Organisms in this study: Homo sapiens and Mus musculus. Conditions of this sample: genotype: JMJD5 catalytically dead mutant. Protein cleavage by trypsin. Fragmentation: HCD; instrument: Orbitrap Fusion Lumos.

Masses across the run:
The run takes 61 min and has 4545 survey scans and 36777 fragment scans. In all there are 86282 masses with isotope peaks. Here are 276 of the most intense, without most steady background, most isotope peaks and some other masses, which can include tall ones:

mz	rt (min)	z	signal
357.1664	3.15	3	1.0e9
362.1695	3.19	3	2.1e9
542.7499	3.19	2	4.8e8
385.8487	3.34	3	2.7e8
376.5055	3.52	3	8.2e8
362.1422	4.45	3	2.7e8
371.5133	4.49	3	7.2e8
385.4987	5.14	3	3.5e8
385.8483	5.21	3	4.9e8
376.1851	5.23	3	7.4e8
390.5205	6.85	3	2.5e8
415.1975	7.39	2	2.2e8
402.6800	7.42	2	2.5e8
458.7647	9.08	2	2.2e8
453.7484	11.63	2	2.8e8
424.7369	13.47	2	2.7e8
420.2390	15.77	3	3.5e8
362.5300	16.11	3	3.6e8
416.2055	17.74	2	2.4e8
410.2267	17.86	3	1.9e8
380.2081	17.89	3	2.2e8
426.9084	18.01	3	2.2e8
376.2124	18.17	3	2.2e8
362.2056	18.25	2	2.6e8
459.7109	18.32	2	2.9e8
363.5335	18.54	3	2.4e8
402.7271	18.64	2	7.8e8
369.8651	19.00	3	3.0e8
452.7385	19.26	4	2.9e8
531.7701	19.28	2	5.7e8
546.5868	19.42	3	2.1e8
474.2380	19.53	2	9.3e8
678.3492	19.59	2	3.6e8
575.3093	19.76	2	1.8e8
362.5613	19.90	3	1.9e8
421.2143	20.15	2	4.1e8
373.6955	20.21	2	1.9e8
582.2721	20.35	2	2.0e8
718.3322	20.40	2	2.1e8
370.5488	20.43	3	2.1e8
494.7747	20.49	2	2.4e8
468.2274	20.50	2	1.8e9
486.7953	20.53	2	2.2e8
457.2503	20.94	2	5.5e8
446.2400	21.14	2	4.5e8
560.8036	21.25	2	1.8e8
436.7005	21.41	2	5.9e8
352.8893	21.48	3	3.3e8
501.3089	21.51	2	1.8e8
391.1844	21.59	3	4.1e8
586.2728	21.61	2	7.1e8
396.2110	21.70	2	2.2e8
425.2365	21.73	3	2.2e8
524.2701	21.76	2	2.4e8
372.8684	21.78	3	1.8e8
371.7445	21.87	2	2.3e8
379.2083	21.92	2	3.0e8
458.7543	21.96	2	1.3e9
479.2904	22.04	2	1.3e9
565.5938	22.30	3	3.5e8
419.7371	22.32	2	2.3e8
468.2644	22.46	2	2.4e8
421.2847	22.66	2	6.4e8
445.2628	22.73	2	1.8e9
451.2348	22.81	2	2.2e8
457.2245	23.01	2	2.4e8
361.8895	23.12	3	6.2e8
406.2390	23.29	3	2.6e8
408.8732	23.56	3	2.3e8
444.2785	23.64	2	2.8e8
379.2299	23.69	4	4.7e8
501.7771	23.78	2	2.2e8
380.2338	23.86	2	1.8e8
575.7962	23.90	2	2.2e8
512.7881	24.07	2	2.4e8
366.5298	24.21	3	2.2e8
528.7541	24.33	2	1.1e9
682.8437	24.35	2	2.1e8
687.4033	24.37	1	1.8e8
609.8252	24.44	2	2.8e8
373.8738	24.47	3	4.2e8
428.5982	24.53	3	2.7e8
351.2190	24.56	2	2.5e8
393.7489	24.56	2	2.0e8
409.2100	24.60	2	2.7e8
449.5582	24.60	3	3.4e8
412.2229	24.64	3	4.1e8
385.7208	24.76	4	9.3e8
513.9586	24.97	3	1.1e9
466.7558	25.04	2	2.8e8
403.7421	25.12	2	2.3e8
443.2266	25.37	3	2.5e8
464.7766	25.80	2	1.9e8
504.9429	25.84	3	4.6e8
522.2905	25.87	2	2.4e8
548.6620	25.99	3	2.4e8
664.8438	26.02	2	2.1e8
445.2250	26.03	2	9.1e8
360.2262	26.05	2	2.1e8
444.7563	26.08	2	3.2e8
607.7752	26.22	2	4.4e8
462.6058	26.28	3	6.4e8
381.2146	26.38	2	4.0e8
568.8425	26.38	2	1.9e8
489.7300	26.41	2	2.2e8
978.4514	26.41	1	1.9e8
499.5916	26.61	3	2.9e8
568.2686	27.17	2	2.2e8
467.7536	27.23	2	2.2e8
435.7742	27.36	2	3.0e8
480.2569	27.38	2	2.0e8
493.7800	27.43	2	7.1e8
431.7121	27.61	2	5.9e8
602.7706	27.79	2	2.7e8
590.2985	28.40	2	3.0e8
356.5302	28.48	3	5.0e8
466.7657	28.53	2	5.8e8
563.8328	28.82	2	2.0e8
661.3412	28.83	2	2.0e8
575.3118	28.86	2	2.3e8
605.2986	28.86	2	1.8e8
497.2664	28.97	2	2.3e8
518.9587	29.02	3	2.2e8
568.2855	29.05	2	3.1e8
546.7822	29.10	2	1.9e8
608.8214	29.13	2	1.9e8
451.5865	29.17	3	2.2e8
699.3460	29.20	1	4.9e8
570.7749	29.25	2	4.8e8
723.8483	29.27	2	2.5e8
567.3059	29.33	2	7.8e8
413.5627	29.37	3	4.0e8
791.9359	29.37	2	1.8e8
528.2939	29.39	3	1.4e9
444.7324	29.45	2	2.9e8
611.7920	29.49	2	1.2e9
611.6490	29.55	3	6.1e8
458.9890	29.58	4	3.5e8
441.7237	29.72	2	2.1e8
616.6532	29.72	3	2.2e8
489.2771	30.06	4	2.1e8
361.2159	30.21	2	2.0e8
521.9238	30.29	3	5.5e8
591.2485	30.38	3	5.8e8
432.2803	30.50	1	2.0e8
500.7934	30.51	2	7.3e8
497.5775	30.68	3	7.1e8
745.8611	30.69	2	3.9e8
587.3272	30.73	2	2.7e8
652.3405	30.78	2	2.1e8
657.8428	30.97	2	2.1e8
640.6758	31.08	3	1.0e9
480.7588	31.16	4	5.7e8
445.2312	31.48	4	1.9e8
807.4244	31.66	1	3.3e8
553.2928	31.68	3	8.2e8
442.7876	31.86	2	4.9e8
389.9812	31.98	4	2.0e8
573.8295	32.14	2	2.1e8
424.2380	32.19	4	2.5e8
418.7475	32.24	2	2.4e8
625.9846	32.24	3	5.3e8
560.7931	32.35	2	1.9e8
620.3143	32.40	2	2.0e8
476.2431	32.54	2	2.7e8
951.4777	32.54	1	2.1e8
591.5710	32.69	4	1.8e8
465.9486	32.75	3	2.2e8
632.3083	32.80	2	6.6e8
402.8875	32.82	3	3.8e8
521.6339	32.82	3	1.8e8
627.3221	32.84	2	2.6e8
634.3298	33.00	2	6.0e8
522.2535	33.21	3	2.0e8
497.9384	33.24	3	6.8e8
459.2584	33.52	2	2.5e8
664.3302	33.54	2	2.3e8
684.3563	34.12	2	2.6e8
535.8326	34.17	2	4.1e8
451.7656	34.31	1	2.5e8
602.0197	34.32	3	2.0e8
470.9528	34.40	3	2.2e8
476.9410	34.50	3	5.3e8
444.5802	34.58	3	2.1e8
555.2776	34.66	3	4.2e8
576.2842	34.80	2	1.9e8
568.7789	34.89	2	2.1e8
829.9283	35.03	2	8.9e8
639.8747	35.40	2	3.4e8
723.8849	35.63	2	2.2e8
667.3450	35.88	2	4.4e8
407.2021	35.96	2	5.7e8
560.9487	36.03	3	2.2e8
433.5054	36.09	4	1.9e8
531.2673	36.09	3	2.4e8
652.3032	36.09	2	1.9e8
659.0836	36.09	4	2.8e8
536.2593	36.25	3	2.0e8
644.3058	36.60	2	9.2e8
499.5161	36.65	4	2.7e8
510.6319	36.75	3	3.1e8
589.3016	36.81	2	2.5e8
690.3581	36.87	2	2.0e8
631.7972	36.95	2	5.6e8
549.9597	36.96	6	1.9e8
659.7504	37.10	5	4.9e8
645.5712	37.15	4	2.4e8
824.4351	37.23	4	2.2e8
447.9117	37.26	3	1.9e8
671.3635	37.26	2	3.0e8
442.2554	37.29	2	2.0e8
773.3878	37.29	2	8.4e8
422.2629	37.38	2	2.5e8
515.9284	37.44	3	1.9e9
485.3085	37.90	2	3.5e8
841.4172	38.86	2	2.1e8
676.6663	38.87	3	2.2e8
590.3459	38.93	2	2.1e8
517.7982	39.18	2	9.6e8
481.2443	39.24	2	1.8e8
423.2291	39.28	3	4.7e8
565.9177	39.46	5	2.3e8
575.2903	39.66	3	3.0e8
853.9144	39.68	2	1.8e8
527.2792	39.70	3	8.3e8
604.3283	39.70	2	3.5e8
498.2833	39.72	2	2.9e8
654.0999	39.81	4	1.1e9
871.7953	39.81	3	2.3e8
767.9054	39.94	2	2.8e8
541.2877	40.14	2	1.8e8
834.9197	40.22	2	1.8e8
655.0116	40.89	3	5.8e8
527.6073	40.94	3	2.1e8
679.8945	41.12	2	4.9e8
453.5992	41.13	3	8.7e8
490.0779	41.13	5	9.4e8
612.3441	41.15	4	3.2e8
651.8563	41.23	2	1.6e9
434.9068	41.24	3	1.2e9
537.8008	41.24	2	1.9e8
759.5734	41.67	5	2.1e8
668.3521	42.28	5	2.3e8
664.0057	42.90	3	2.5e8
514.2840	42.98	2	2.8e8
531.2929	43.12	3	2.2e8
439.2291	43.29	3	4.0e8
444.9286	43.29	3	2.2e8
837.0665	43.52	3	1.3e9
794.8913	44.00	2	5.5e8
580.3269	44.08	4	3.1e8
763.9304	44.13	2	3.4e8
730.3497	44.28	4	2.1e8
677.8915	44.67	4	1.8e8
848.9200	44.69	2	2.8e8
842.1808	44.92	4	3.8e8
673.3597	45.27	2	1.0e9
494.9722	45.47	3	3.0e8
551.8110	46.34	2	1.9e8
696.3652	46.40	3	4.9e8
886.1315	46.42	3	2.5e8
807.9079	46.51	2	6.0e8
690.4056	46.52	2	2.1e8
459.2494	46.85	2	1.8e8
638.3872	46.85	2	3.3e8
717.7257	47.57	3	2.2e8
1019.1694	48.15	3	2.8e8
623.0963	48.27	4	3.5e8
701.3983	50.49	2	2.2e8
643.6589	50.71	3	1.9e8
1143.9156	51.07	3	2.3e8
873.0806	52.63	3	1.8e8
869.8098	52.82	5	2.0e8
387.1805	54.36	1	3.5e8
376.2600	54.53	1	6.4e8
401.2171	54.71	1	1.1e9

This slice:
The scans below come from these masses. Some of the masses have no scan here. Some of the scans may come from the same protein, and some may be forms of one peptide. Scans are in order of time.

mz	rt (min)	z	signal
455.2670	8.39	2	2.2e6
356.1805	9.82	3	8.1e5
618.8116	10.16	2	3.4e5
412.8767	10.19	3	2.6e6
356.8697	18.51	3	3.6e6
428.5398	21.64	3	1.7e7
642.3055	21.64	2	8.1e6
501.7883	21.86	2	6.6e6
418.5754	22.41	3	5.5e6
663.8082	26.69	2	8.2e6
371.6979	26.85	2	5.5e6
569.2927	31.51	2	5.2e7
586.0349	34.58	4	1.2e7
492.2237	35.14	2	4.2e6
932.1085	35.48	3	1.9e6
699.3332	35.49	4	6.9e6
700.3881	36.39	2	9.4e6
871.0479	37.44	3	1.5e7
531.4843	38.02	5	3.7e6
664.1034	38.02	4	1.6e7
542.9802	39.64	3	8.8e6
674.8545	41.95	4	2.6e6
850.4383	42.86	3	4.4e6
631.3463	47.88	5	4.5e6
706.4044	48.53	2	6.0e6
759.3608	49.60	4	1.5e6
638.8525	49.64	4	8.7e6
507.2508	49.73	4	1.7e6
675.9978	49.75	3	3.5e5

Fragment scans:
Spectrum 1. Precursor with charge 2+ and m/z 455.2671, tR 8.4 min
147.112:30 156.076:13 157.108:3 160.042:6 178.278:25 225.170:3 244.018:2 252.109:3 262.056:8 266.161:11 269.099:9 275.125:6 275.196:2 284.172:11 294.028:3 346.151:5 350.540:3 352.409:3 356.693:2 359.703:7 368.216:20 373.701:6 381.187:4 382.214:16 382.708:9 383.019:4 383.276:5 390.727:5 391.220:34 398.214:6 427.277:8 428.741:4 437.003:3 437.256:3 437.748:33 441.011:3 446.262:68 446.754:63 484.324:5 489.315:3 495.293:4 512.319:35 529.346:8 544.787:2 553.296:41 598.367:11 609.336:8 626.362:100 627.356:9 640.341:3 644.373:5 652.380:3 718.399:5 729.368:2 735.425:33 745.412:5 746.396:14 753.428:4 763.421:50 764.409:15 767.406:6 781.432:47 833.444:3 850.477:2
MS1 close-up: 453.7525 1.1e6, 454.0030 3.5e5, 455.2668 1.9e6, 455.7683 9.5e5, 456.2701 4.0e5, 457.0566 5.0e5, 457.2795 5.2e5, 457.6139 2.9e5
Fragment assignments: 147.112 y1 | 284.172 y2 | 398.214 y3 | 640.341 y5 | 753.428 y6 | 383.276 b3 | 512.319 b4 | 626.362 b5 | 763.421 b6 | 382.214 b6(2+) | 266.161 y2-H2O | 381.187 y3-NH3 | 495.293 b4-NH3 | 609.336 b5-NH3 | 745.412 b6-H2O | 746.396 b6-NH3 | 373.701 b6-NH3(2+) | 484.324 a4 | 598.367 a5 | 735.425 a6 | 446.262 parent-H2O(2+) | 446.754 parent-NH3(2+) | 252.109 NH internal
Top candidate: RLLENHK (0.99)
From: PMS1 protein homolog 1 (PMS1, P54277)

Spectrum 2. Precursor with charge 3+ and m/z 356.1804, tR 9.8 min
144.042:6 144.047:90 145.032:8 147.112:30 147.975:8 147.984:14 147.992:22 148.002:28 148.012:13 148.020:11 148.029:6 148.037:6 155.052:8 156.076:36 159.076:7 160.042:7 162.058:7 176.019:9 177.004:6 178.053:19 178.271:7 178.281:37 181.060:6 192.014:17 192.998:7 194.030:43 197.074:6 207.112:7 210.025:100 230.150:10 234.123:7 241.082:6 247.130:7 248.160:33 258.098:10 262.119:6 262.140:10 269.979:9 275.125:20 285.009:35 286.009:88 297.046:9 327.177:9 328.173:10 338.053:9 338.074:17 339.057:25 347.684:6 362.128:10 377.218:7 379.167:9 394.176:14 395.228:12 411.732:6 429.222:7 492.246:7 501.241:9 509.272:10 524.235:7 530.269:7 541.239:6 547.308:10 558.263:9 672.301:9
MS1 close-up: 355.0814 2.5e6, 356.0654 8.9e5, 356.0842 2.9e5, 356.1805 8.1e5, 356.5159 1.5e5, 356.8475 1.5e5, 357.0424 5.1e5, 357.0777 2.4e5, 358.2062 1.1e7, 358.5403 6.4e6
Fragment assignments: 147.112 y1 | 248.160 y2 | 395.228 y3 | 509.272 y4 | 328.173 b3 | 429.222 b4 | 558.263 b5 | 672.301 b6 | 230.150 y2-H2O | 377.218 y3-H2O | 492.246 y4-NH3 | 156.076 b3-NH3(2+) | 541.239 b5-NH3 | 530.269 a5
Top candidate: GNRTENFTK (0.99)
From: Poly(A) RNA polymerase, mitochondrial (MTPAP, Q9NVV4)

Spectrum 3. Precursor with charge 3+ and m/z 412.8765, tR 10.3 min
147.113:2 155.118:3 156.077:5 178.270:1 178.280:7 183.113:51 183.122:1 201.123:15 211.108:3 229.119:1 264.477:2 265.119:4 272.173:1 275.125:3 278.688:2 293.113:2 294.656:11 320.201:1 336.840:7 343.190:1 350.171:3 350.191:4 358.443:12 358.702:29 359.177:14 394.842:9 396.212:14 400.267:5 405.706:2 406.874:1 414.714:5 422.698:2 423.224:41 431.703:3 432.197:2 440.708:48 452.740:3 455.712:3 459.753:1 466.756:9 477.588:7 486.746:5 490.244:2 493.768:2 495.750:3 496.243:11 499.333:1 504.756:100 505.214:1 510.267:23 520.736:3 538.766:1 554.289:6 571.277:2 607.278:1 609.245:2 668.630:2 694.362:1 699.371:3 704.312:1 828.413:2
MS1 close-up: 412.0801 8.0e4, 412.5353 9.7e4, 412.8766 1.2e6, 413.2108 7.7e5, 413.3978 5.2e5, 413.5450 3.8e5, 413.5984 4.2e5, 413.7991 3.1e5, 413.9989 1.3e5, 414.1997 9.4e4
Fragment assignments: 147.113 y1 | 400.267 y3 | 278.688 y4(2+) | 358.702 y5(2+) | 423.224 y6(2+) | 504.756 y7(2+) | 336.840 y7(3+) | 554.289 y8(2+) | 229.119 b2 | 699.371 y5-NH3 | 350.191 y5-NH3(2+) | 828.413 y6-NH3 | 414.714 y6-NH3(2+) | 495.750 y7-H2O(2+) | 496.243 y7-NH3(2+) | 211.108 b2-H2O | 201.123 a2 | 406.874 parent-H2O(3+) | 265.119 YE-CO internal | 293.113 YE internal | 609.245 YEC[Carbamidomethyl]R internal
Top candidate: EVYEC[Carbamidomethyl]RPRK (0.99)
From: PMS1 protein homolog 1 (PMS1, P54277)

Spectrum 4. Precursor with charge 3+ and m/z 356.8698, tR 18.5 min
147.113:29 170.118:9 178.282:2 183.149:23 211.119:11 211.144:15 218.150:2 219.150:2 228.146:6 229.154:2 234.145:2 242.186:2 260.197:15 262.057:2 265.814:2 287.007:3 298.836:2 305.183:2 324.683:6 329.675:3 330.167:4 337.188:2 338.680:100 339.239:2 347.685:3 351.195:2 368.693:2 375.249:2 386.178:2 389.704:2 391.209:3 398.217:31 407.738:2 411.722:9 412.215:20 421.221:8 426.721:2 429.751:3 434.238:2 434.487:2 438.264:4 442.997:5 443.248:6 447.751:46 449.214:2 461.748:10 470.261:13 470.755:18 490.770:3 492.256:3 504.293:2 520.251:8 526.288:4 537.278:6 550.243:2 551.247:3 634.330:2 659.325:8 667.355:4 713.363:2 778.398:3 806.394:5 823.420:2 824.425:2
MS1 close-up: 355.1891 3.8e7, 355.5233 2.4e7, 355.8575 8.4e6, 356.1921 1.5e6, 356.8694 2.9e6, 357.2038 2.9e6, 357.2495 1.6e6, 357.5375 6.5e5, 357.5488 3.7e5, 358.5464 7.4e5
Fragment assignments: 147.113 y1 | 228.146 b2 | 391.209 b3 | 520.251 b4 | 338.680 b5(2+) | 823.420 b6 | 412.215 b6(2+) | 461.748 b7(2+) | 229.154 y2-NH3 | 824.425 y6-NH3 | 490.770 y7-NH3(2+) | 211.119 b2-NH3 | 659.325 b5-NH3 | 329.675 b5-H2O(2+) | 330.167 b5-NH3(2+) | 806.394 b6-NH3 | 492.256 a4 | 351.195 parent-NH3(3+) | 449.214 RYE internal
Top candidate: ARYERFVK (0.99)
From: DBIRD complex subunit ZNF326 (ZNF326, Q5BKZ1)

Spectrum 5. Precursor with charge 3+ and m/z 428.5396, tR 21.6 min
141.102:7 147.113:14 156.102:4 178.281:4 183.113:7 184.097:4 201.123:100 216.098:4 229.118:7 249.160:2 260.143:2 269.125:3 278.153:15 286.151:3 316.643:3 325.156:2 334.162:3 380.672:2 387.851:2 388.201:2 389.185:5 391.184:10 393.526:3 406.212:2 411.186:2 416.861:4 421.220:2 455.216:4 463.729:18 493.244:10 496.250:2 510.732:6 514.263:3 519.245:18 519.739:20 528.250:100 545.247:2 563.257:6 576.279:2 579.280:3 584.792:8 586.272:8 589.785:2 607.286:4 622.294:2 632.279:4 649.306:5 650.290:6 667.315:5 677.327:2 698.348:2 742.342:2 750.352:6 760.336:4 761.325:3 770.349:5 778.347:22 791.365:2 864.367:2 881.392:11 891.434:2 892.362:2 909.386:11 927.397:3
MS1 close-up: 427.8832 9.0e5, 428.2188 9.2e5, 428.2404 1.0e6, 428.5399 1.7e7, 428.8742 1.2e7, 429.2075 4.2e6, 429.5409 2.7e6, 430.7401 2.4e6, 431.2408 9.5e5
Fragment assignments: 147.113 y1 | 278.153 y2 | 406.212 y3 | 493.244 y4 | 607.286 y5 | 770.349 y6 | 463.729 y7(2+) | 528.250 y8(2+) | 584.792 y9(2+) | 229.118 b2 | 514.263 b4 | 677.327 b5 | 791.365 b6 | 260.143 y2-H2O | 388.201 y3-H2O | 389.185 y3-NH3 | 455.216 y7-NH3(2+) | 519.245 y8-H2O(2+) | 519.739 y8-NH3(2+) | 576.279 y9-NH3(2+) | 496.250 b4-H2O | 201.123 a2 | 216.098 SQ internal | 286.151 ER internal | 563.257 ERYN internal
Top candidate: DLERYNSQMK (0.99)
From: PMS1 protein homolog 1 (PMS1, P54277)

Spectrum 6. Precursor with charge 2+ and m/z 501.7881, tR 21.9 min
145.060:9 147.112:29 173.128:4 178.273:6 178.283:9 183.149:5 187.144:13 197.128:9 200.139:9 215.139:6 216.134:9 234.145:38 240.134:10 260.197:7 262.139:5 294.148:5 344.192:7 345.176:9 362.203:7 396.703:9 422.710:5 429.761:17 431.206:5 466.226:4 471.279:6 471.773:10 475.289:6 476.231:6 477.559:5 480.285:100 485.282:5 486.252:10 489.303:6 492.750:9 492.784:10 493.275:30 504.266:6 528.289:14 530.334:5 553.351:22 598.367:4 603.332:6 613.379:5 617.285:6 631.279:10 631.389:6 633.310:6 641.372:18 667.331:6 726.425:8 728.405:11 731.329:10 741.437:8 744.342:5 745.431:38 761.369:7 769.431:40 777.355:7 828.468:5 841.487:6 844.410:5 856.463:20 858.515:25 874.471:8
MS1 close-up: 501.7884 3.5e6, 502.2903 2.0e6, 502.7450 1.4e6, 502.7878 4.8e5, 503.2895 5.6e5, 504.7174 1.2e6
Fragment assignments: 147.112 y1 | 234.145 y2 | 362.203 y3 | 475.289 y4 | 631.389 y5 | 528.289 b4 | 641.372 b5 | 769.431 b6 | 856.463 b7 | 216.134 y2-H2O | 345.176 y3-NH3 | 613.379 y5-H2O | 344.192 a3 | 741.437 a6 | 828.468 a7 | 492.784 parent-H2O(2+) | 493.275 parent-NH3(2+) | 485.282 RIQS internal
Top candidate: NKERIQSK (0.95)
From: Cytosolic carboxypeptidase 2 (Agbl2, Q8CDK2, Mus musculus)

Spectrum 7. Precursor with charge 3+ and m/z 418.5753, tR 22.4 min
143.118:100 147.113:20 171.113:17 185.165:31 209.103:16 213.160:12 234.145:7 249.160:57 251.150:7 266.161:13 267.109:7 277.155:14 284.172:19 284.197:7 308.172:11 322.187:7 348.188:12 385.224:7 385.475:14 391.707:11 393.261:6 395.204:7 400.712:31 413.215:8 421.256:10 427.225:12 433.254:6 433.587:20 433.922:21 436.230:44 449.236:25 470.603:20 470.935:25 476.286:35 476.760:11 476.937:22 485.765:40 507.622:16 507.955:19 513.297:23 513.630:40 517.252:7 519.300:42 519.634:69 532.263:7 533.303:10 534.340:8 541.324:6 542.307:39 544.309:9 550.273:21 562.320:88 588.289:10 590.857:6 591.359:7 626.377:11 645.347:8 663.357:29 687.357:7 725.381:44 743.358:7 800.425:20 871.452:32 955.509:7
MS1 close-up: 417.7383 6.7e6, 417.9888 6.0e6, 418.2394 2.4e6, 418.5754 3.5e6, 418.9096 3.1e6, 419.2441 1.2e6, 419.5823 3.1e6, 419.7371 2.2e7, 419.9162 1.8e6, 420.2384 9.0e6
Fragment assignments: 147.113 y1 | 284.172 y2 | 413.215 y3 | 550.273 y4 | 663.357 y5 | 400.712 y6(2+) | 871.452 y7 | 436.230 y7(2+) | 485.765 y8(2+) | 542.307 y9(2+) | 171.113 b2 | 284.197 b3 | 591.359 b6 | 421.256 b8(2+) | 266.161 y2-H2O | 395.204 y3-H2O | 532.263 y4-H2O | 645.347 y5-H2O | 391.707 y6-H2O(2+) | 427.225 y7-H2O(2+) | 476.760 y8-H2O(2+) | 533.303 y9-H2O(2+) | 143.118 a2 | 308.172 VAH internal | 322.187 AHL internal | 517.252 HLHE internal
Top candidate: GLLVAHLHEHK (0.99)
From: Phosphoinositide 3-kinase regulatory subunit 4 (PIK3R4, Q99570)

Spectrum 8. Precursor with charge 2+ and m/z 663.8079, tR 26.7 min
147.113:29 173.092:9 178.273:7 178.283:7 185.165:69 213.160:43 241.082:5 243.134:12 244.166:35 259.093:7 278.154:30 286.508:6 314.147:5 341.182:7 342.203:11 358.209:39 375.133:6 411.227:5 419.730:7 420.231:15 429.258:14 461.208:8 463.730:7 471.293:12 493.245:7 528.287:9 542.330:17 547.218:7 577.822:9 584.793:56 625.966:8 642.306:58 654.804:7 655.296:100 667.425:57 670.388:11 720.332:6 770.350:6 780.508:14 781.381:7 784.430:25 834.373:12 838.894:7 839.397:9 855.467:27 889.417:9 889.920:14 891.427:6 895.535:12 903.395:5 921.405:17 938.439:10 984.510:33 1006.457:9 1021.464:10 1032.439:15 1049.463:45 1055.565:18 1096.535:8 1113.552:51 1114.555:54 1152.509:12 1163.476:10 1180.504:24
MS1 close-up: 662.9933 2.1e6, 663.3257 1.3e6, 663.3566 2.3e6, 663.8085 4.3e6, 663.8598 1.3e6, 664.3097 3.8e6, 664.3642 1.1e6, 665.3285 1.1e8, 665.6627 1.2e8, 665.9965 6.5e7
Against scan 5, the neutral mass is about 43.00 Da heavier. Shared peaks include that scan's y1, y2, y4, y6, y7(2+) and y9(2+). Moved by the same mass: that scan's b5 to 720.332, b6 to 834.373.
Fragment assignments: 147.113 y1 | 278.154 y2 | 493.245 y4 | 770.350 y6 | 463.730 y7(2+) | 584.793 y9(2+) | 720.332 b5 | 834.373 b6 | 921.405 b7 | 461.208 b7(2+) | 1049.463 b8 | 1180.504 b9 | 903.395 b7-H2O | 1032.439 b8-NH3 | 1163.476 b9-NH3 | 1021.464 a8 | 1152.509 a9 | 654.804 parent-H2O(2+) | 655.296 parent-NH3(2+)
Top candidate: [Carbamyl]-DLERYNSQMK (0.80)
From: PMS1 protein homolog 1 (PMS1, P54277), if the peptide is right

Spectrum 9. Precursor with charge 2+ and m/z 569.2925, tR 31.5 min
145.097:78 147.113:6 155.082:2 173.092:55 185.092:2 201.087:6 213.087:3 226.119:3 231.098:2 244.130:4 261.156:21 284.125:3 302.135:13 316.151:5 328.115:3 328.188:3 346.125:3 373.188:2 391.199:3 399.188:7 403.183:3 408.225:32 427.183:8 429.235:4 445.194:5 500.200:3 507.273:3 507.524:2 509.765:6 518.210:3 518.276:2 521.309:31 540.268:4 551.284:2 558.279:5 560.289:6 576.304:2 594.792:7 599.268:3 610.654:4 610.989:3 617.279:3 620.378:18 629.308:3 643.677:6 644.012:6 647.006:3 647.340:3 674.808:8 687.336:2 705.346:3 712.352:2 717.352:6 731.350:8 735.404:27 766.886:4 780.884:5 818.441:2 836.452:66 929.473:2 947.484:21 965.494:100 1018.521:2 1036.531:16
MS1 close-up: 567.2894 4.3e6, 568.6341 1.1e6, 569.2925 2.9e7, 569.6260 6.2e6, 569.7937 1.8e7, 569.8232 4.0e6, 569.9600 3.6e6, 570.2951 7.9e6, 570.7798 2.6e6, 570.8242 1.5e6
Fragment assignments: 147.113 y1 | 261.156 y2 | 408.225 y3 | 521.309 y4 | 620.378 y5 | 735.404 y6 | 836.452 y7 | 965.494 y8 | 1036.531 y9 | 173.092 b2 | 302.135 b3 | 403.183 b4 | 518.210 b5 | 617.279 b6 | 244.130 y2-NH3 | 391.199 y3-NH3 | 818.441 y7-H2O | 947.484 y8-H2O | 1018.521 y9-H2O | 509.765 y9-H2O(2+) | 155.082 b2-H2O | 284.125 b3-H2O | 500.200 b5-H2O | 599.268 b6-H2O | 712.352 b7-H2O | 145.097 a2 | 560.289 parent-H2O(2+) | 201.087 AE internal | 213.087 ET-H2O internal | 231.098 ET internal | 316.151 TDV internal | 328.115 ETD-H2O internal | 328.188 DVL internal | 346.125 ETD internal | 429.235 TDVL internal | 445.194 ETDV internal
Top candidate: TAETDVLFNK (0.99)
From: PMS1 protein homolog 1 (PMS1, P54277)

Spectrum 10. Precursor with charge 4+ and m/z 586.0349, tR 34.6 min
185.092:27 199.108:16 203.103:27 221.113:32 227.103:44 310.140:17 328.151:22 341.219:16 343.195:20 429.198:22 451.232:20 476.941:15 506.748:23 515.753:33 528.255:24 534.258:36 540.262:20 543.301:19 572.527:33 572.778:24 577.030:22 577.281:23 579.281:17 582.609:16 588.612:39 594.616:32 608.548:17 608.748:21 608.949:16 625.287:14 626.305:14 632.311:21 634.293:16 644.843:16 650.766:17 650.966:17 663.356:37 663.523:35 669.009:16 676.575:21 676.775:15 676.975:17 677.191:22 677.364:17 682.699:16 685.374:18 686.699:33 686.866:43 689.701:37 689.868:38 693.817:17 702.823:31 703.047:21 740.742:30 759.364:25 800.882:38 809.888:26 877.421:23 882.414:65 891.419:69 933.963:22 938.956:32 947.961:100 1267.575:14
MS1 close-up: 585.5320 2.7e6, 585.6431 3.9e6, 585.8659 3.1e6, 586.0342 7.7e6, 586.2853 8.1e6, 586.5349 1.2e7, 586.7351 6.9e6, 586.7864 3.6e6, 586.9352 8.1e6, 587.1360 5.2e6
Fragment assignments: 221.113 y2 | 1267.575 b10 | 634.293 b10(2+) | 702.823 b11(2+) | 759.364 b12(2+) | 809.888 b13(2+) | 540.262 b13(3+) | 891.419 b14(2+) | 594.616 b14(3+) | 947.961 b15(2+) | 632.311 b15(3+) | 203.103 y2-H2O | 429.198 y4-H2O | 625.287 b10-H2O(2+) | 693.817 b11-H2O(2+) | 800.882 b13-H2O(2+) | 882.414 b14-H2O(2+) | 938.956 b15-H2O(2+) | 310.140 PET-H2O internal | 328.151 PET internal
Top candidate: EC[Carbamidomethyl]VHGRPFFHHLTYLPETT (0.90)
From: PMS1 protein homolog 1 (PMS1, P54277)

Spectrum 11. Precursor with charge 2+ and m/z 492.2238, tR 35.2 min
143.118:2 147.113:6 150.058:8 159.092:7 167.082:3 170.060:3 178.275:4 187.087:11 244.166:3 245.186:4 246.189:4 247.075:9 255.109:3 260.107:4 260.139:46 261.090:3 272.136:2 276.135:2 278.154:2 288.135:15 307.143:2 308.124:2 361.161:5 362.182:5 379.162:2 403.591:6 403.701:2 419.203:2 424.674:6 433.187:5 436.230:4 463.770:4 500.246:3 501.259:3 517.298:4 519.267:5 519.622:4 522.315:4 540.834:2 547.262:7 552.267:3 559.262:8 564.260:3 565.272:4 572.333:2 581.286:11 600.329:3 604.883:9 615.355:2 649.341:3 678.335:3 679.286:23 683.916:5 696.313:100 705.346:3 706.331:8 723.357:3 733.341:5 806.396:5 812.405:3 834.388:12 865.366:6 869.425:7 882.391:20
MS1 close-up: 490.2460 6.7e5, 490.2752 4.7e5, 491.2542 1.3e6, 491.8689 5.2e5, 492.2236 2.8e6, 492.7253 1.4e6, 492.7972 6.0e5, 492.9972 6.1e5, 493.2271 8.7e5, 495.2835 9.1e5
Fragment assignments: 147.113 y1 | 278.154 y2 | 696.313 y5 | 882.391 y6 | 288.135 b2 | 559.262 b4 | 679.286 y5-NH3 | 865.366 y6-NH3 | 433.187 y6-NH3(2+) | 260.139 a2 | 272.136 RD internal | 159.092 imm(W)
Top candidate: TWRDM[Oxidation]MK (0.30); or TWDRM[Oxidation]MK (0.10)
The order of two neighbouring residues is in doubt.
From: Dynein axonemal heavy chain 7 (Dnah7c, A0A087WR13, Mus musculus), if the peptide is right

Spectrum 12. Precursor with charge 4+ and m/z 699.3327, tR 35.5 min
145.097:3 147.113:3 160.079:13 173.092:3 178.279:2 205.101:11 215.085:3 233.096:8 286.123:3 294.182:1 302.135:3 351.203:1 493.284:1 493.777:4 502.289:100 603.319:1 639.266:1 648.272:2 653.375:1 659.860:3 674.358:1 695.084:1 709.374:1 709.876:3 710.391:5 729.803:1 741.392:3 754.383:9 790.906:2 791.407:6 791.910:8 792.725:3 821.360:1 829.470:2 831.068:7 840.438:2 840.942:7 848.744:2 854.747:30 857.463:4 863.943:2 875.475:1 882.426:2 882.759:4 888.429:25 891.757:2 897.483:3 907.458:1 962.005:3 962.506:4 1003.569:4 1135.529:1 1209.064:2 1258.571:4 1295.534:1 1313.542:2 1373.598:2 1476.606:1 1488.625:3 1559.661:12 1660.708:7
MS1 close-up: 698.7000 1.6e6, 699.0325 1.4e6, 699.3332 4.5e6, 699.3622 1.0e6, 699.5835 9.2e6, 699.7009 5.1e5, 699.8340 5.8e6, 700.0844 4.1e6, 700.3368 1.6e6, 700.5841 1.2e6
Fragment assignments: 147.113 y1 | 294.182 y2 | 351.203 y3 | 1003.569 y9 | 502.289 y9(2+) | 603.319 y11(2+) | 659.860 y12(2+) | 741.392 y13(2+) | 791.910 y14(2+) | 863.943 y16(2+) | 907.458 y17(2+) | 754.383 y20(3+) | 792.725 y21(3+) | 831.068 y22(3+) | 854.747 y23(3+) | 888.429 y24(3+) | 233.096 b2 | 1313.542 b12 | 1476.606 b13 | 493.284 y9-H2O(2+) | 493.777 y9-NH3(2+) | 215.085 b2-H2O | 286.123 b3-H2O | 1295.534 b12-H2O | 648.272 b12-H2O(2+) | 729.803 b13-H2O(2+) | 205.101 a2 | 695.084 parent-NH3(4+) | 145.097 TA-CO internal | 173.092 TA internal | 653.375 PRLTAN internal
Top candidate: MTADDQRYSGSTYLSDPRLTANGFK (0.99)
From: PMS1 protein homolog 1 (PMS1, P54277)

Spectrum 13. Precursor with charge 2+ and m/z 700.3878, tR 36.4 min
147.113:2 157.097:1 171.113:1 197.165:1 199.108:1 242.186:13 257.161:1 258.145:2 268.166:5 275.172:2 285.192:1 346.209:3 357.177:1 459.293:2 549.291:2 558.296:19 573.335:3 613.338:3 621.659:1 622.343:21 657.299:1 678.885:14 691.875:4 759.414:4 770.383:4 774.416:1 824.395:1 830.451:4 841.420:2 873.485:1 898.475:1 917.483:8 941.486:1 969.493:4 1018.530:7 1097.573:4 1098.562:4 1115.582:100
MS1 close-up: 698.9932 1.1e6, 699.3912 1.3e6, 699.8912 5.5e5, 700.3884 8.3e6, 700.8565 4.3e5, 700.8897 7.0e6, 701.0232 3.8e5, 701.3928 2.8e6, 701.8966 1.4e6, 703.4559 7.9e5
Fragment assignments: 147.113 y1 | 275.172 y2 | 346.209 y3 | 459.293 y4 | 573.335 y5 | 759.414 y6 | 830.451 y7 | 917.483 y8 | 1018.530 y9 | 1115.582 y10 | 558.296 y10(2+) | 622.343 y11(2+) | 157.097 b1 | 285.192 b2 | 941.486 b8 | 257.161 y2-H2O | 258.145 y2-NH3 | 1097.573 y10-H2O | 1098.562 y10-NH3 | 549.291 y10-H2O(2+) | 613.338 y11-H2O(2+) | 268.166 b2-NH3 | 691.875 parent-NH3(2+) | 171.113 PT-CO internal | 199.108 PT internal | 357.177 PTSA internal | 657.299 PTSAWN internal
Top candidate: [Carbamyl]-IKPTSAWNLAQK (0.85)
From: PMS1 protein homolog 1 (PMS1, P54277)

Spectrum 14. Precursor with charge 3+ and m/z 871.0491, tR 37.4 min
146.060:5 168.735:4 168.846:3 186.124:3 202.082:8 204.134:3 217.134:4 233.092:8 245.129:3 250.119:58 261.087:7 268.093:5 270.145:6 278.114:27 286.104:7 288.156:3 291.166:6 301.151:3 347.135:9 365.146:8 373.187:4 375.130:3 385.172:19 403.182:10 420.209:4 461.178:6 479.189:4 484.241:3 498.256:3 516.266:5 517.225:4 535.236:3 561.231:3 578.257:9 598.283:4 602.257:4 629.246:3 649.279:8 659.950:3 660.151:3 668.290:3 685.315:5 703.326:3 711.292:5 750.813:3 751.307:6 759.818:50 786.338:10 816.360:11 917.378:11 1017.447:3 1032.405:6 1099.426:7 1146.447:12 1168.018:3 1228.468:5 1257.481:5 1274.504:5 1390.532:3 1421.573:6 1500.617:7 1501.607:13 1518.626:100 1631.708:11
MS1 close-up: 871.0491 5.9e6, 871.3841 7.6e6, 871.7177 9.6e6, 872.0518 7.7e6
Fragment assignments: 204.134 y2 | 291.166 y3 | 420.209 y4 | 535.236 y5 | 649.279 y6 | 786.338 y7 | 917.378 y8 | 1032.405 y9 | 1146.447 y10 | 1274.504 y11 | 1421.573 y12 | 711.292 y12(2+) | 1518.626 y13 | 759.818 y13(2+) | 1631.708 y14 | 816.360 y14(2+) | 1017.447 y18(2+) | 278.114 b2 | 365.146 b3 | 479.189 b4 | 578.257 b5 | 186.124 y2-H2O | 403.182 y4-NH3 | 517.225 y5-H2O | 1257.481 y11-NH3 | 629.246 y11-NH3(2+) | 1500.617 y13-H2O | 1501.607 y13-NH3 | 750.813 y13-H2O(2+) | 751.307 y13-NH3(2+) | 261.087 b2-NH3 | 347.135 b3-H2O | 461.178 b4-H2O | 561.231 b5-NH3 | 250.119 a2 | 202.082 SN internal | 217.134 PF-CO internal | 245.129 PF internal | 270.145 TSV-H2O internal | 288.156 TSV internal | 301.151 SNV internal | 373.187 PFQ internal | 602.257 PFQND internal
Top candidate: NYSNVDTSVIPFQNDMHNDESGK (0.99)
From: PMS1 protein homolog 1 (PMS1, P54277)

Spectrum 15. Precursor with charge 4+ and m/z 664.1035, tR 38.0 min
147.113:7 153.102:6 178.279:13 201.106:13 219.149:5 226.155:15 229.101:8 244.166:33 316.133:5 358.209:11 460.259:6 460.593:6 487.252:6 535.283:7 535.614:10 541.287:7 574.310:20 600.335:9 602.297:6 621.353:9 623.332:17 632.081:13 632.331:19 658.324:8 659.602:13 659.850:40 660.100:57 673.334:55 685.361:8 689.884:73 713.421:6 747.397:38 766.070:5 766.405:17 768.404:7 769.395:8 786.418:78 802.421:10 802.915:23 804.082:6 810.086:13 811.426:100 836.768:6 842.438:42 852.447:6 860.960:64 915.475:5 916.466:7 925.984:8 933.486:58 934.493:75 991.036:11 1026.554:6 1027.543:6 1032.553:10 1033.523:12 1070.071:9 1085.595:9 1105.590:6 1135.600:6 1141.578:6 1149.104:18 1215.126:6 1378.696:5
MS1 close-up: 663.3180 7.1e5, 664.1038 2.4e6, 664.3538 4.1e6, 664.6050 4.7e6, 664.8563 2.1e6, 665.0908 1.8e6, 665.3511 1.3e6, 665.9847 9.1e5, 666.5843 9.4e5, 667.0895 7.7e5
Fragment assignments: 147.113 y1 | 244.166 y2 | 358.209 y3 | 487.252 y4 | 600.335 y5 | 713.421 y6 | 1085.595 y9 | 621.353 y10(2+) | 689.884 y11(2+) | 460.259 y11(3+) | 747.397 y12(2+) | 811.426 y13(2+) | 541.287 y13(3+) | 860.960 y14(2+) | 574.310 y14(3+) | 934.493 y15(2+) | 623.332 y15(3+) | 991.036 y16(2+) | 1026.554 y17(2+) | 1070.071 y18(2+) | 1105.590 y19(2+) | 1149.104 y20(2+) | 766.405 y20(3+) | 810.086 y21(3+) | 842.438 y22(3+) | 632.081 y22(4+) | 226.155 b2 | 602.297 b6 | 673.334 b7 | 786.418 b8 | 933.486 b9 | 1032.553 b10 | 1027.543 b18(2+) | 685.361 b18(3+) | 766.070 b20(3+) | 804.082 b21(3+) | 802.421 y13-H2O(2+) | 802.915 y13-NH3(2+) | 852.447 y14-NH3(2+) | 925.984 y15-NH3(2+) | 768.404 b8-H2O | 769.395 b8-NH3 | 915.475 b9-H2O | 916.466 b9-NH3 | 659.602 parent-H2O(4+) | 659.850 parent-NH3(4+) | 201.106 PM-CO internal | 229.101 PM internal | 316.133 PMS internal | 460.593 y11(3+) isotope | 632.331 y22(4+) isotope | 660.100 parent-NH3(4+) isotope
Top candidate: KPMSASALFVQDHRPQFLIENPK (0.99)
From: PMS1 protein homolog 1 (PMS1, P54277)

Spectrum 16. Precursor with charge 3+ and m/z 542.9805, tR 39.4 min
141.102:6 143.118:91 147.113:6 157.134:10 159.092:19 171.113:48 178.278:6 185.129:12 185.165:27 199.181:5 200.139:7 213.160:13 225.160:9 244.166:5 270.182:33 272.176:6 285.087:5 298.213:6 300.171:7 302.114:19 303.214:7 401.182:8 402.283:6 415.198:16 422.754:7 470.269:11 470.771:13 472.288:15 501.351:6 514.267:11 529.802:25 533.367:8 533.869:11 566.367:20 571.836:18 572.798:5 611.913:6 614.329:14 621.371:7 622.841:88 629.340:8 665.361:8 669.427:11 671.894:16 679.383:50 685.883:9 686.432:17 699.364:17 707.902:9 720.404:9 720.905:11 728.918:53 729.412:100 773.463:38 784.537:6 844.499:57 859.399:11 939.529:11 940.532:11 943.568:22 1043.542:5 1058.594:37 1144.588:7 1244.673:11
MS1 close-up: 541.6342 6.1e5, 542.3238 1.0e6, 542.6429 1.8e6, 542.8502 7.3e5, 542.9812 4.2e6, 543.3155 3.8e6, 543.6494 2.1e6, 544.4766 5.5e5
Fragment assignments: 147.113 y1 | 303.214 y2 | 402.283 y3 | 501.351 y4 | 686.432 y6 | 773.463 y7 | 844.499 y8 | 422.754 y8(2+) | 943.568 y9 | 472.288 y9(2+) | 1058.594 y10 | 529.802 y10(2+) | 1244.673 y11 | 622.841 y11(2+) | 679.383 y12(2+) | 728.918 y13(2+) | 171.113 b2 | 270.182 b3 | 614.329 y11-NH3(2+) | 720.404 y13-NH3(2+) | 143.118 a2 | 185.165 VL-CO internal | 213.160 VL internal | 272.176 LW-CO internal | 300.171 LW internal | 302.114 WD internal | 401.182 WDV internal | 415.198 LWD internal | 514.267 VLWD internal | 159.092 imm(W) | 720.905 y13-NH3(2+) isotope
Top candidate: AVVLWDVASGQVVRK (0.99)
From: WD repeat domain-containing protein 83 (WDR83, Q9BRX9)

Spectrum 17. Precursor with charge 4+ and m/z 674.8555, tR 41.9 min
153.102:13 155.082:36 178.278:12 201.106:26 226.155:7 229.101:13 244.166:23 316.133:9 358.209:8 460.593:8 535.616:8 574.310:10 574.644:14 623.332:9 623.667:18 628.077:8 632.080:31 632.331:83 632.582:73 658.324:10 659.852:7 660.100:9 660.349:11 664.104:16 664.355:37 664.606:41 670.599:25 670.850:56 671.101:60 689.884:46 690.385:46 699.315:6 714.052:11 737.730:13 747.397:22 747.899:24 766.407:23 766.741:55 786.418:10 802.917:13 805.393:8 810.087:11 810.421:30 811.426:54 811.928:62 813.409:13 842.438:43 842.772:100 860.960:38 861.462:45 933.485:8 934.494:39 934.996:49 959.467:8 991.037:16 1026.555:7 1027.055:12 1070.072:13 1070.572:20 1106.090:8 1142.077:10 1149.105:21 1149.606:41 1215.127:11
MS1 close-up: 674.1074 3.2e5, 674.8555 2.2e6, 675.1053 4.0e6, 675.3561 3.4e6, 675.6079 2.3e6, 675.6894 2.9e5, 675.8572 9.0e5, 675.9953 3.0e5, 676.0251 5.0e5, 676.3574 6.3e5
Against scan 15, this peptide measures about 43.01 Da heavier. Recurring here: scan 15's y16(2+), y17(2+), y18(2+), y20(2+), y20(3+), y21(3+), y22(3+) and y22(4+).
Fragment assignments: 244.166 y2 | 358.209 y3 | 689.884 y11(2+) | 747.397 y12(2+) | 811.426 y13(2+) | 860.960 y14(2+) | 574.310 y14(3+) | 934.494 y15(2+) | 623.332 y15(3+) | 991.037 y16(2+) | 1026.555 y17(2+) | 1070.072 y18(2+) | 1149.105 y20(2+) | 766.407 y20(3+) | 810.087 y21(3+) | 842.438 y22(3+) | 632.080 y22(4+) | 226.155 y2-H2O | 802.917 y13-NH3(2+) | 699.315 b7-NH3 | 959.467 b9-NH3 | 670.599 parent-NH3(4+) | 316.133 PMS internal | 574.644 y14(3+) isotope | 623.667 y15(3+) isotope | 632.331 y22(4+) isotope | 632.582 y22(4+) 2nd isotope | 670.850 parent-NH3(4+) isotope | 671.101 parent-NH3(4+) 2nd isotope | 690.385 y11(2+) isotope | 747.899 y12(2+) isotope | 766.741 y20(3+) isotope | 810.421 y21(3+) isotope | 811.928 y13(2+) isotope | 842.772 y22(3+) isotope | 861.462 y14(2+) isotope | 934.996 y15(2+) isotope | 1027.055 y17(2+) isotope | 1070.572 y18(2+) isotope | 1149.606 y20(2+) isotope
Top candidate: [Carbamyl]-KPMSASALFVQDHRPQFLIENPK (0.65); or K[Carbamyl]PMSASALFVQDHRPQFLIENPK (0.05)
These differ only in where the modification sits.
From: PMS1 protein homolog 1 (PMS1, P54277), if the peptide is right

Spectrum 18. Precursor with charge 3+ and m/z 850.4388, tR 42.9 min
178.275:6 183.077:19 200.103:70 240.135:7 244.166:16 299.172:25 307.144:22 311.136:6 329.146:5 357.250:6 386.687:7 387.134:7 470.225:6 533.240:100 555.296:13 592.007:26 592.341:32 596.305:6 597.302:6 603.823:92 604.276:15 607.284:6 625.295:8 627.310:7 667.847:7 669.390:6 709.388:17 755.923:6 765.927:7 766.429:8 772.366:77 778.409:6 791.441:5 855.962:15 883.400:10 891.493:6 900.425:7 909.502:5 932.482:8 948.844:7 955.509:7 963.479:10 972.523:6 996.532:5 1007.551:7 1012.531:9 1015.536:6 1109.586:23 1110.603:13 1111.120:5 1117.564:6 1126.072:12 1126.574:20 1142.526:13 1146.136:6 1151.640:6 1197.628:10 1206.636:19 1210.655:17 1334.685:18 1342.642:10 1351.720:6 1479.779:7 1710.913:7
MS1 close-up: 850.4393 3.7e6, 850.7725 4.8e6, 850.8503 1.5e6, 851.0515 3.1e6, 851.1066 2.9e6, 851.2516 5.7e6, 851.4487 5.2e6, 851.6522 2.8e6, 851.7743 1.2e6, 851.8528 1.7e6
Fragment assignments: 307.144 y2 | 533.240 y4 | 604.276 y5 | 772.366 y7 | 386.687 y7(2+) | 900.425 y8 | 1142.526 y10 | 1342.642 y12 | 1126.072 y22(2+) | 200.103 b2 | 299.172 b3 | 627.310 b7 | 1007.551 b11 | 883.400 y8-NH3 | 1117.564 y22-NH3(2+) | 183.077 b2-NH3 | 240.135 PAA internal | 329.146 PGSS internal | 387.134 PEC[Carbamidomethyl] internal | 1126.574 y22(2+) isotope
Top candidate: AQVPGSSPGLLSLSLNQQPAAPEC[Carbamidomethyl]K (0.90)
From: THO complex subunit 6 (THOC6, Q86W42)

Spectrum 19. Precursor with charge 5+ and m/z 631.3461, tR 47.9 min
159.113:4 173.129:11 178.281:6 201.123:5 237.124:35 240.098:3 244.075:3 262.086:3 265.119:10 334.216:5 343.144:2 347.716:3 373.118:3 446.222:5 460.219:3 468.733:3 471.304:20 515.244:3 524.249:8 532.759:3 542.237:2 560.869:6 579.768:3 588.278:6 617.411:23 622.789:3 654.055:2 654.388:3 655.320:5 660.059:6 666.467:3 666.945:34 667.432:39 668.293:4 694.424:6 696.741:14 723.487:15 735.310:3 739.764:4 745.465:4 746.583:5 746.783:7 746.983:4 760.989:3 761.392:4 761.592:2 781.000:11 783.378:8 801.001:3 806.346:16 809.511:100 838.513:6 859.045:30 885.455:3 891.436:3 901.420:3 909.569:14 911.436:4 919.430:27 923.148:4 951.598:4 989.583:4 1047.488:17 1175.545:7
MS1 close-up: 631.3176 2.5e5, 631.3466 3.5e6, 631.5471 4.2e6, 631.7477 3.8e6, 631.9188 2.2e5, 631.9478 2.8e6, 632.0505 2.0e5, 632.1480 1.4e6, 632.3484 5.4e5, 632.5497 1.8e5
Fragment assignments: 471.304 y4 | 334.216 y6(2+) | 560.869 y10(2+) | 617.411 y11(2+) | 666.945 y12(2+) | 723.487 y13(2+) | 781.000 y14(2+) | 809.511 y15(2+) | 859.045 y16(2+) | 909.569 y17(2+) | 989.583 y18(2+) | 660.059 y18(3+) | 265.119 b2 | 735.310 b6 | 806.346 b7 | 919.430 b8 | 460.219 b8(2+) | 1047.488 b9 | 524.249 b9(2+) | 1175.545 b10 | 588.278 b10(2+) | 668.293 b11(2+) | 201.123 y2-NH3 | 801.001 y15-NH3(2+) | 901.420 b8-H2O | 515.244 b9-H2O(2+) | 579.768 b10-NH3(2+) | 237.124 a2 | 891.436 a8 | 244.075 C[Carbamidomethyl]T-H2O internal | 262.086 C[Carbamidomethyl]T internal
Top candidate: TYFAHDALQQC[Carbamidomethyl]TVGDIVLLRALPVPRAK (0.99)
From: Small ribosomal subunit protein uS17m (MRPS17, Q9Y2R5)

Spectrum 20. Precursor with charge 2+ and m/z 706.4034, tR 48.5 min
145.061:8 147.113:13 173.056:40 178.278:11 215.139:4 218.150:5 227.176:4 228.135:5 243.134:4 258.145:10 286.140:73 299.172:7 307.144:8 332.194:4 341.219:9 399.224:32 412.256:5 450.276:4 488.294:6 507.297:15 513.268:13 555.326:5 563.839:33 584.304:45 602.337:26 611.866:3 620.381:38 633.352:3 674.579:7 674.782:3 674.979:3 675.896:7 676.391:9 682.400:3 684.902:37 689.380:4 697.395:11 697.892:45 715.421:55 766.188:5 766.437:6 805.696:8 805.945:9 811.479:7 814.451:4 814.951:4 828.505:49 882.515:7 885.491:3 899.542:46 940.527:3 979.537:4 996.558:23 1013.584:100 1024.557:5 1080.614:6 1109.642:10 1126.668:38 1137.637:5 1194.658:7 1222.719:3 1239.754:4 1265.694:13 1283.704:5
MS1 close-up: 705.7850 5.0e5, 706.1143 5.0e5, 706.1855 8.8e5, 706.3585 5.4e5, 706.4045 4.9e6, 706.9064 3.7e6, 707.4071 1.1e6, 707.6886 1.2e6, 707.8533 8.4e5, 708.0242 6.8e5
Fragment assignments: 147.113 y1 | 218.150 y2 | 332.194 y3 | 488.294 y4 | 602.337 y5 | 715.421 y6 | 828.505 y7 | 899.542 y8 | 450.276 y8(2+) | 1013.584 y9 | 507.297 y9(2+) | 1126.668 y10 | 563.839 y10(2+) | 1239.754 y11 | 620.381 y11(2+) | 173.056 b1 | 286.140 b2 | 399.224 b3 | 513.268 b4 | 584.304 b5 | 697.395 b6 | 1080.614 b9 | 1194.658 b10 | 1265.694 b11 | 633.352 b11(2+) | 811.479 y7-NH3 | 882.515 y8-NH3 | 996.558 y9-NH3 | 1109.642 y10-NH3 | 555.326 y10-NH3(2+) | 1222.719 y11-NH3 | 611.866 y11-NH3(2+) | 145.061 a1 | 258.145 a2 | 697.892 parent-NH3(2+) | 227.176 IL internal | 228.135 LN internal | 299.172 LNA internal | 341.219 ILN internal | 412.256 ILNA internal
Top candidate: [Carbamyl]-EILNAILNRNAK (0.90)
From: PMS1 protein homolog 1 (PMS1, P54277)

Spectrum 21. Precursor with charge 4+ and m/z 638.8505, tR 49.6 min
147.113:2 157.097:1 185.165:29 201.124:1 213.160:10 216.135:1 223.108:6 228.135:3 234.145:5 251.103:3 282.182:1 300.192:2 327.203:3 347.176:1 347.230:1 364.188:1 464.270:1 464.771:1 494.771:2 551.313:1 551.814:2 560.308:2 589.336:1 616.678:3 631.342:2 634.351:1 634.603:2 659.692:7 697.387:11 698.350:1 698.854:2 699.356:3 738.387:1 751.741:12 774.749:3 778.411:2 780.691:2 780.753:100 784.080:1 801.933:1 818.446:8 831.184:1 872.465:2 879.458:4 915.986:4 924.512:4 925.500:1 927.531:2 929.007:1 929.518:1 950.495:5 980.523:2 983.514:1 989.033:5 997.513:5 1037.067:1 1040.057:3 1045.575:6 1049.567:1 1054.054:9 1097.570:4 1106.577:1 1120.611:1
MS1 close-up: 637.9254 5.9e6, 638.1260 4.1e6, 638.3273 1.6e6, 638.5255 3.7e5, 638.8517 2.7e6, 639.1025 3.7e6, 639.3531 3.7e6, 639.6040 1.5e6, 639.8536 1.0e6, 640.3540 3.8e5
Fragment assignments: 147.113 y1 | 234.145 y2 | 347.230 y3 | 738.387 y6 | 924.512 y16(2+) | 616.678 y16(3+) | 989.033 y17(2+) | 659.692 y17(3+) | 1045.575 y18(2+) | 697.387 y18(3+) | 751.741 y19(3+) | 780.753 y20(3+) | 818.446 y21(3+) | 213.160 b2 | 300.192 b3 | 216.135 y2-H2O | 980.523 y17-NH3(2+) | 1037.067 y18-NH3(2+) | 282.182 b3-H2O | 185.165 a2 | 634.351 parent-H2O(4+) | 634.603 parent-NH3(4+) | 201.124 IS internal | 223.108 SY-CO internal | 251.103 SY internal | 364.188 ISY internal
Top candidate: VISYLEGEAVRLSRQLPMYLSK (0.90)
From: PMS1 protein homolog 1 (PMS1, P54277)

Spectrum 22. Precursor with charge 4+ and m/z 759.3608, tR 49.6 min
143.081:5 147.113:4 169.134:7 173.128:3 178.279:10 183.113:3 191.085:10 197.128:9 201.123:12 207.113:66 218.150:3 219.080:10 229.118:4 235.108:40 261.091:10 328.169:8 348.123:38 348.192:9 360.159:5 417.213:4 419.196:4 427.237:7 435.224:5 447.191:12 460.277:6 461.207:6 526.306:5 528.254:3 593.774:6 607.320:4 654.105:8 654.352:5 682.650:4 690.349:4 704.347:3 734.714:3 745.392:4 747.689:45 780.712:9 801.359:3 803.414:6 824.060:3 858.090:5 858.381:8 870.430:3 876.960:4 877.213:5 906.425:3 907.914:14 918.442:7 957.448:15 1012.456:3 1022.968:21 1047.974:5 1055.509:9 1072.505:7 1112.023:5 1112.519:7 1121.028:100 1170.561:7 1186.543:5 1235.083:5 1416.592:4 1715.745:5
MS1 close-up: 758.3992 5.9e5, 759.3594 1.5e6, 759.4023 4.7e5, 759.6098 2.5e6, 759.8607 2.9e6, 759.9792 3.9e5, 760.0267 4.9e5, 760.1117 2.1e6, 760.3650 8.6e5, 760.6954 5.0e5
Fragment assignments: 147.113 y1 | 218.150 y2 | 460.277 y4 | 704.347 y6 | 803.414 y7 | 918.442 y8 | 1055.509 y9 | 528.254 y9(2+) | 1186.543 y10 | 593.774 y10(2+) | 1416.592 y12 | 801.359 y14(2+) | 1715.745 y15 | 858.381 y15(2+) | 907.914 y16(2+) | 957.448 y17(2+) | 1022.968 y18(2+) | 1072.505 y19(2+) | 1121.028 y20(2+) | 747.689 y20(3+) | 1170.561 y21(2+) | 780.712 y21(3+) | 1235.083 y22(2+) | 235.108 b2 | 348.192 b3 | 435.224 b4 | 201.123 y2-NH3 | 1112.023 y20-H2O(2+) | 1112.519 y20-NH3(2+) | 417.213 b4-H2O | 207.113 a2 | 169.134 VP-CO internal | 191.085 SM-CO internal | 197.128 VP internal | 219.080 SM internal | 229.118 EV internal | 261.091 ME internal | 328.169 PVM internal | 348.123 SME internal | 360.159 MEV internal | 427.237 VPVM internal | 447.191 SMEV internal | 461.207 ISME internal | 526.306 PVMVV internal
Top candidate: SFISMEVPVMVVNGKDDMHDVEDELAK (0.99)
From: Gamma-adducin (ADD3, Q9UEY8)

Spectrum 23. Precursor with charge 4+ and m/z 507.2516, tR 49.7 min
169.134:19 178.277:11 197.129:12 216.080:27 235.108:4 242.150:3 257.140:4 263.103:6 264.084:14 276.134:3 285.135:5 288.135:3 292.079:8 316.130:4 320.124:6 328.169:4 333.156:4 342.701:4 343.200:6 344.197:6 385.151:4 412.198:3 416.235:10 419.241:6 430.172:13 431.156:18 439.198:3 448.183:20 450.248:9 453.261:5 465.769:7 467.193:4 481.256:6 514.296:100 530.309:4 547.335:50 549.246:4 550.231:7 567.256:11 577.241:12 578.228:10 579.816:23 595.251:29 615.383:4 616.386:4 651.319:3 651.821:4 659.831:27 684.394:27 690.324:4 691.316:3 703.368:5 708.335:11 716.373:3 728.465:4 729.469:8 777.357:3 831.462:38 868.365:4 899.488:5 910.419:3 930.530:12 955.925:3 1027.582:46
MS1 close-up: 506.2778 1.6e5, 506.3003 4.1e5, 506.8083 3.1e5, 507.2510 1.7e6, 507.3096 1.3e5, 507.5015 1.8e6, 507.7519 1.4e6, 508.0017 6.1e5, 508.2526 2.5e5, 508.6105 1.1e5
Fragment assignments: 547.335 y4 | 684.394 y5 | 342.701 y5(2+) | 831.462 y6 | 416.235 y6(2+) | 930.530 y7 | 465.769 y7(2+) | 1027.582 y8 | 514.296 y8(2+) | 343.200 y8(3+) | 579.816 y9(2+) | 659.831 y10(2+) | 716.373 y11(2+) | 333.156 b3 | 448.183 b4 | 595.251 b5 | 708.335 b6 | 868.365 b7 | 530.309 y4-NH3 | 651.319 y10-NH3(2+) | 316.130 b3-NH3 | 430.172 b4-H2O | 431.156 b4-NH3 | 577.241 b5-H2O | 578.228 b5-NH3 | 690.324 b6-H2O | 567.256 a5 | 169.134 PV-CO internal | 197.129 PV internal | 235.108 FD-CO internal | 257.140 FH-CO internal | 263.103 FD internal | 264.084 C[Carbamidomethyl]M-CO internal | 285.135 FH internal | 292.079 C[Carbamidomethyl]M internal | 320.124 GFD internal | 328.169 MPV internal | 344.197 PVF internal | 467.193 GFDF internal | 481.256 PVFH internal | 651.821 y10-NH3(2+) isotope
Top candidate: QGFDFLC[Carbamidomethyl]MPVFHPRFK (0.99)
From: Protein arginine N-methyltransferase 5 (PRMT5, O14744)

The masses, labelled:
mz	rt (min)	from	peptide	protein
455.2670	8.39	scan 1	RLLENHK	PMS1
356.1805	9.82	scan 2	GNRTENFTK	MTPAP
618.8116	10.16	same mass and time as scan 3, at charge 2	EVYEC[Carbamidomethyl]RPRK	PMS1
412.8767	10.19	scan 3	EVYEC[Carbamidomethyl]RPRK	PMS1
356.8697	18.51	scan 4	ARYERFVK	ZNF326
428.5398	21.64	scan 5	DLERYNSQMK	PMS1
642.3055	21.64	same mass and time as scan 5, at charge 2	DLERYNSQMK	PMS1
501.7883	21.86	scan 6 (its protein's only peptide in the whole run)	NKERIQSK	Agbl2 (rests on one peptide)
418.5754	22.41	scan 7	GLLVAHLHEHK	PIK3R4
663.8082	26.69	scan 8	[Carbamyl]-DLERYNSQMK (uncertain)	PMS1, if the peptide is right
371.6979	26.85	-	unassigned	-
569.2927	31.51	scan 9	TAETDVLFNK	PMS1
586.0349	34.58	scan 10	EC[Carbamidomethyl]VHGRPFFHHLTYLPETT	PMS1
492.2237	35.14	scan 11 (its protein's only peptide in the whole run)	TWRDM[Oxidation]MK (only a guess)	Dnah7c, if the peptide is right (rests on one peptide)
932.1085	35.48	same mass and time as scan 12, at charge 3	MTADDQRYSGSTYLSDPRLTANGFK	PMS1
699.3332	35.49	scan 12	MTADDQRYSGSTYLSDPRLTANGFK	PMS1
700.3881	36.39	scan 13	[Carbamyl]-IKPTSAWNLAQK	PMS1
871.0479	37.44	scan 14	NYSNVDTSVIPFQNDMHNDESGK	PMS1
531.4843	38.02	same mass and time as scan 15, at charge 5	KPMSASALFVQDHRPQFLIENPK	PMS1
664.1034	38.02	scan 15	KPMSASALFVQDHRPQFLIENPK	PMS1
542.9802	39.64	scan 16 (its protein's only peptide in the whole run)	AVVLWDVASGQVVRK	WDR83 (rests on one peptide)
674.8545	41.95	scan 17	[Carbamyl]-KPMSASALFVQDHRPQFLIENPK (uncertain)	PMS1, if the peptide is right
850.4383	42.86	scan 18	AQVPGSSPGLLSLSLNQQPAAPEC[Carbamidomethyl]K	THOC6
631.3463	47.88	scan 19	TYFAHDALQQC[Carbamidomethyl]TVGDIVLLRALPVPRAK	MRPS17
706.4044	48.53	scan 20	[Carbamyl]-EILNAILNRNAK	PMS1
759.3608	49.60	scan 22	SFISMEVPVMVVNGKDDMHDVEDELAK	ADD3
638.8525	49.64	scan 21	VISYLEGEAVRLSRQLPMYLSK	PMS1
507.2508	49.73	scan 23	QGFDFLC[Carbamidomethyl]MPVFHPRFK	PRMT5
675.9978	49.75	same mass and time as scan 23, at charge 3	QGFDFLC[Carbamidomethyl]MPVFHPRFK	PRMT5

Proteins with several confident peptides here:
- Scans 1, 3, 5, 9, 10, 12, 13, 14, 15, 20 and 21: 11 peptides of PMS1 protein homolog 1 (PMS1, P54277). These scans cover residues 363-372, 379-401, 573-595, 627-636, 654-665, 760-766, 795-819, 852-894 and 914-932 of its 932 residues. Scans 8 and 17 may belong here too.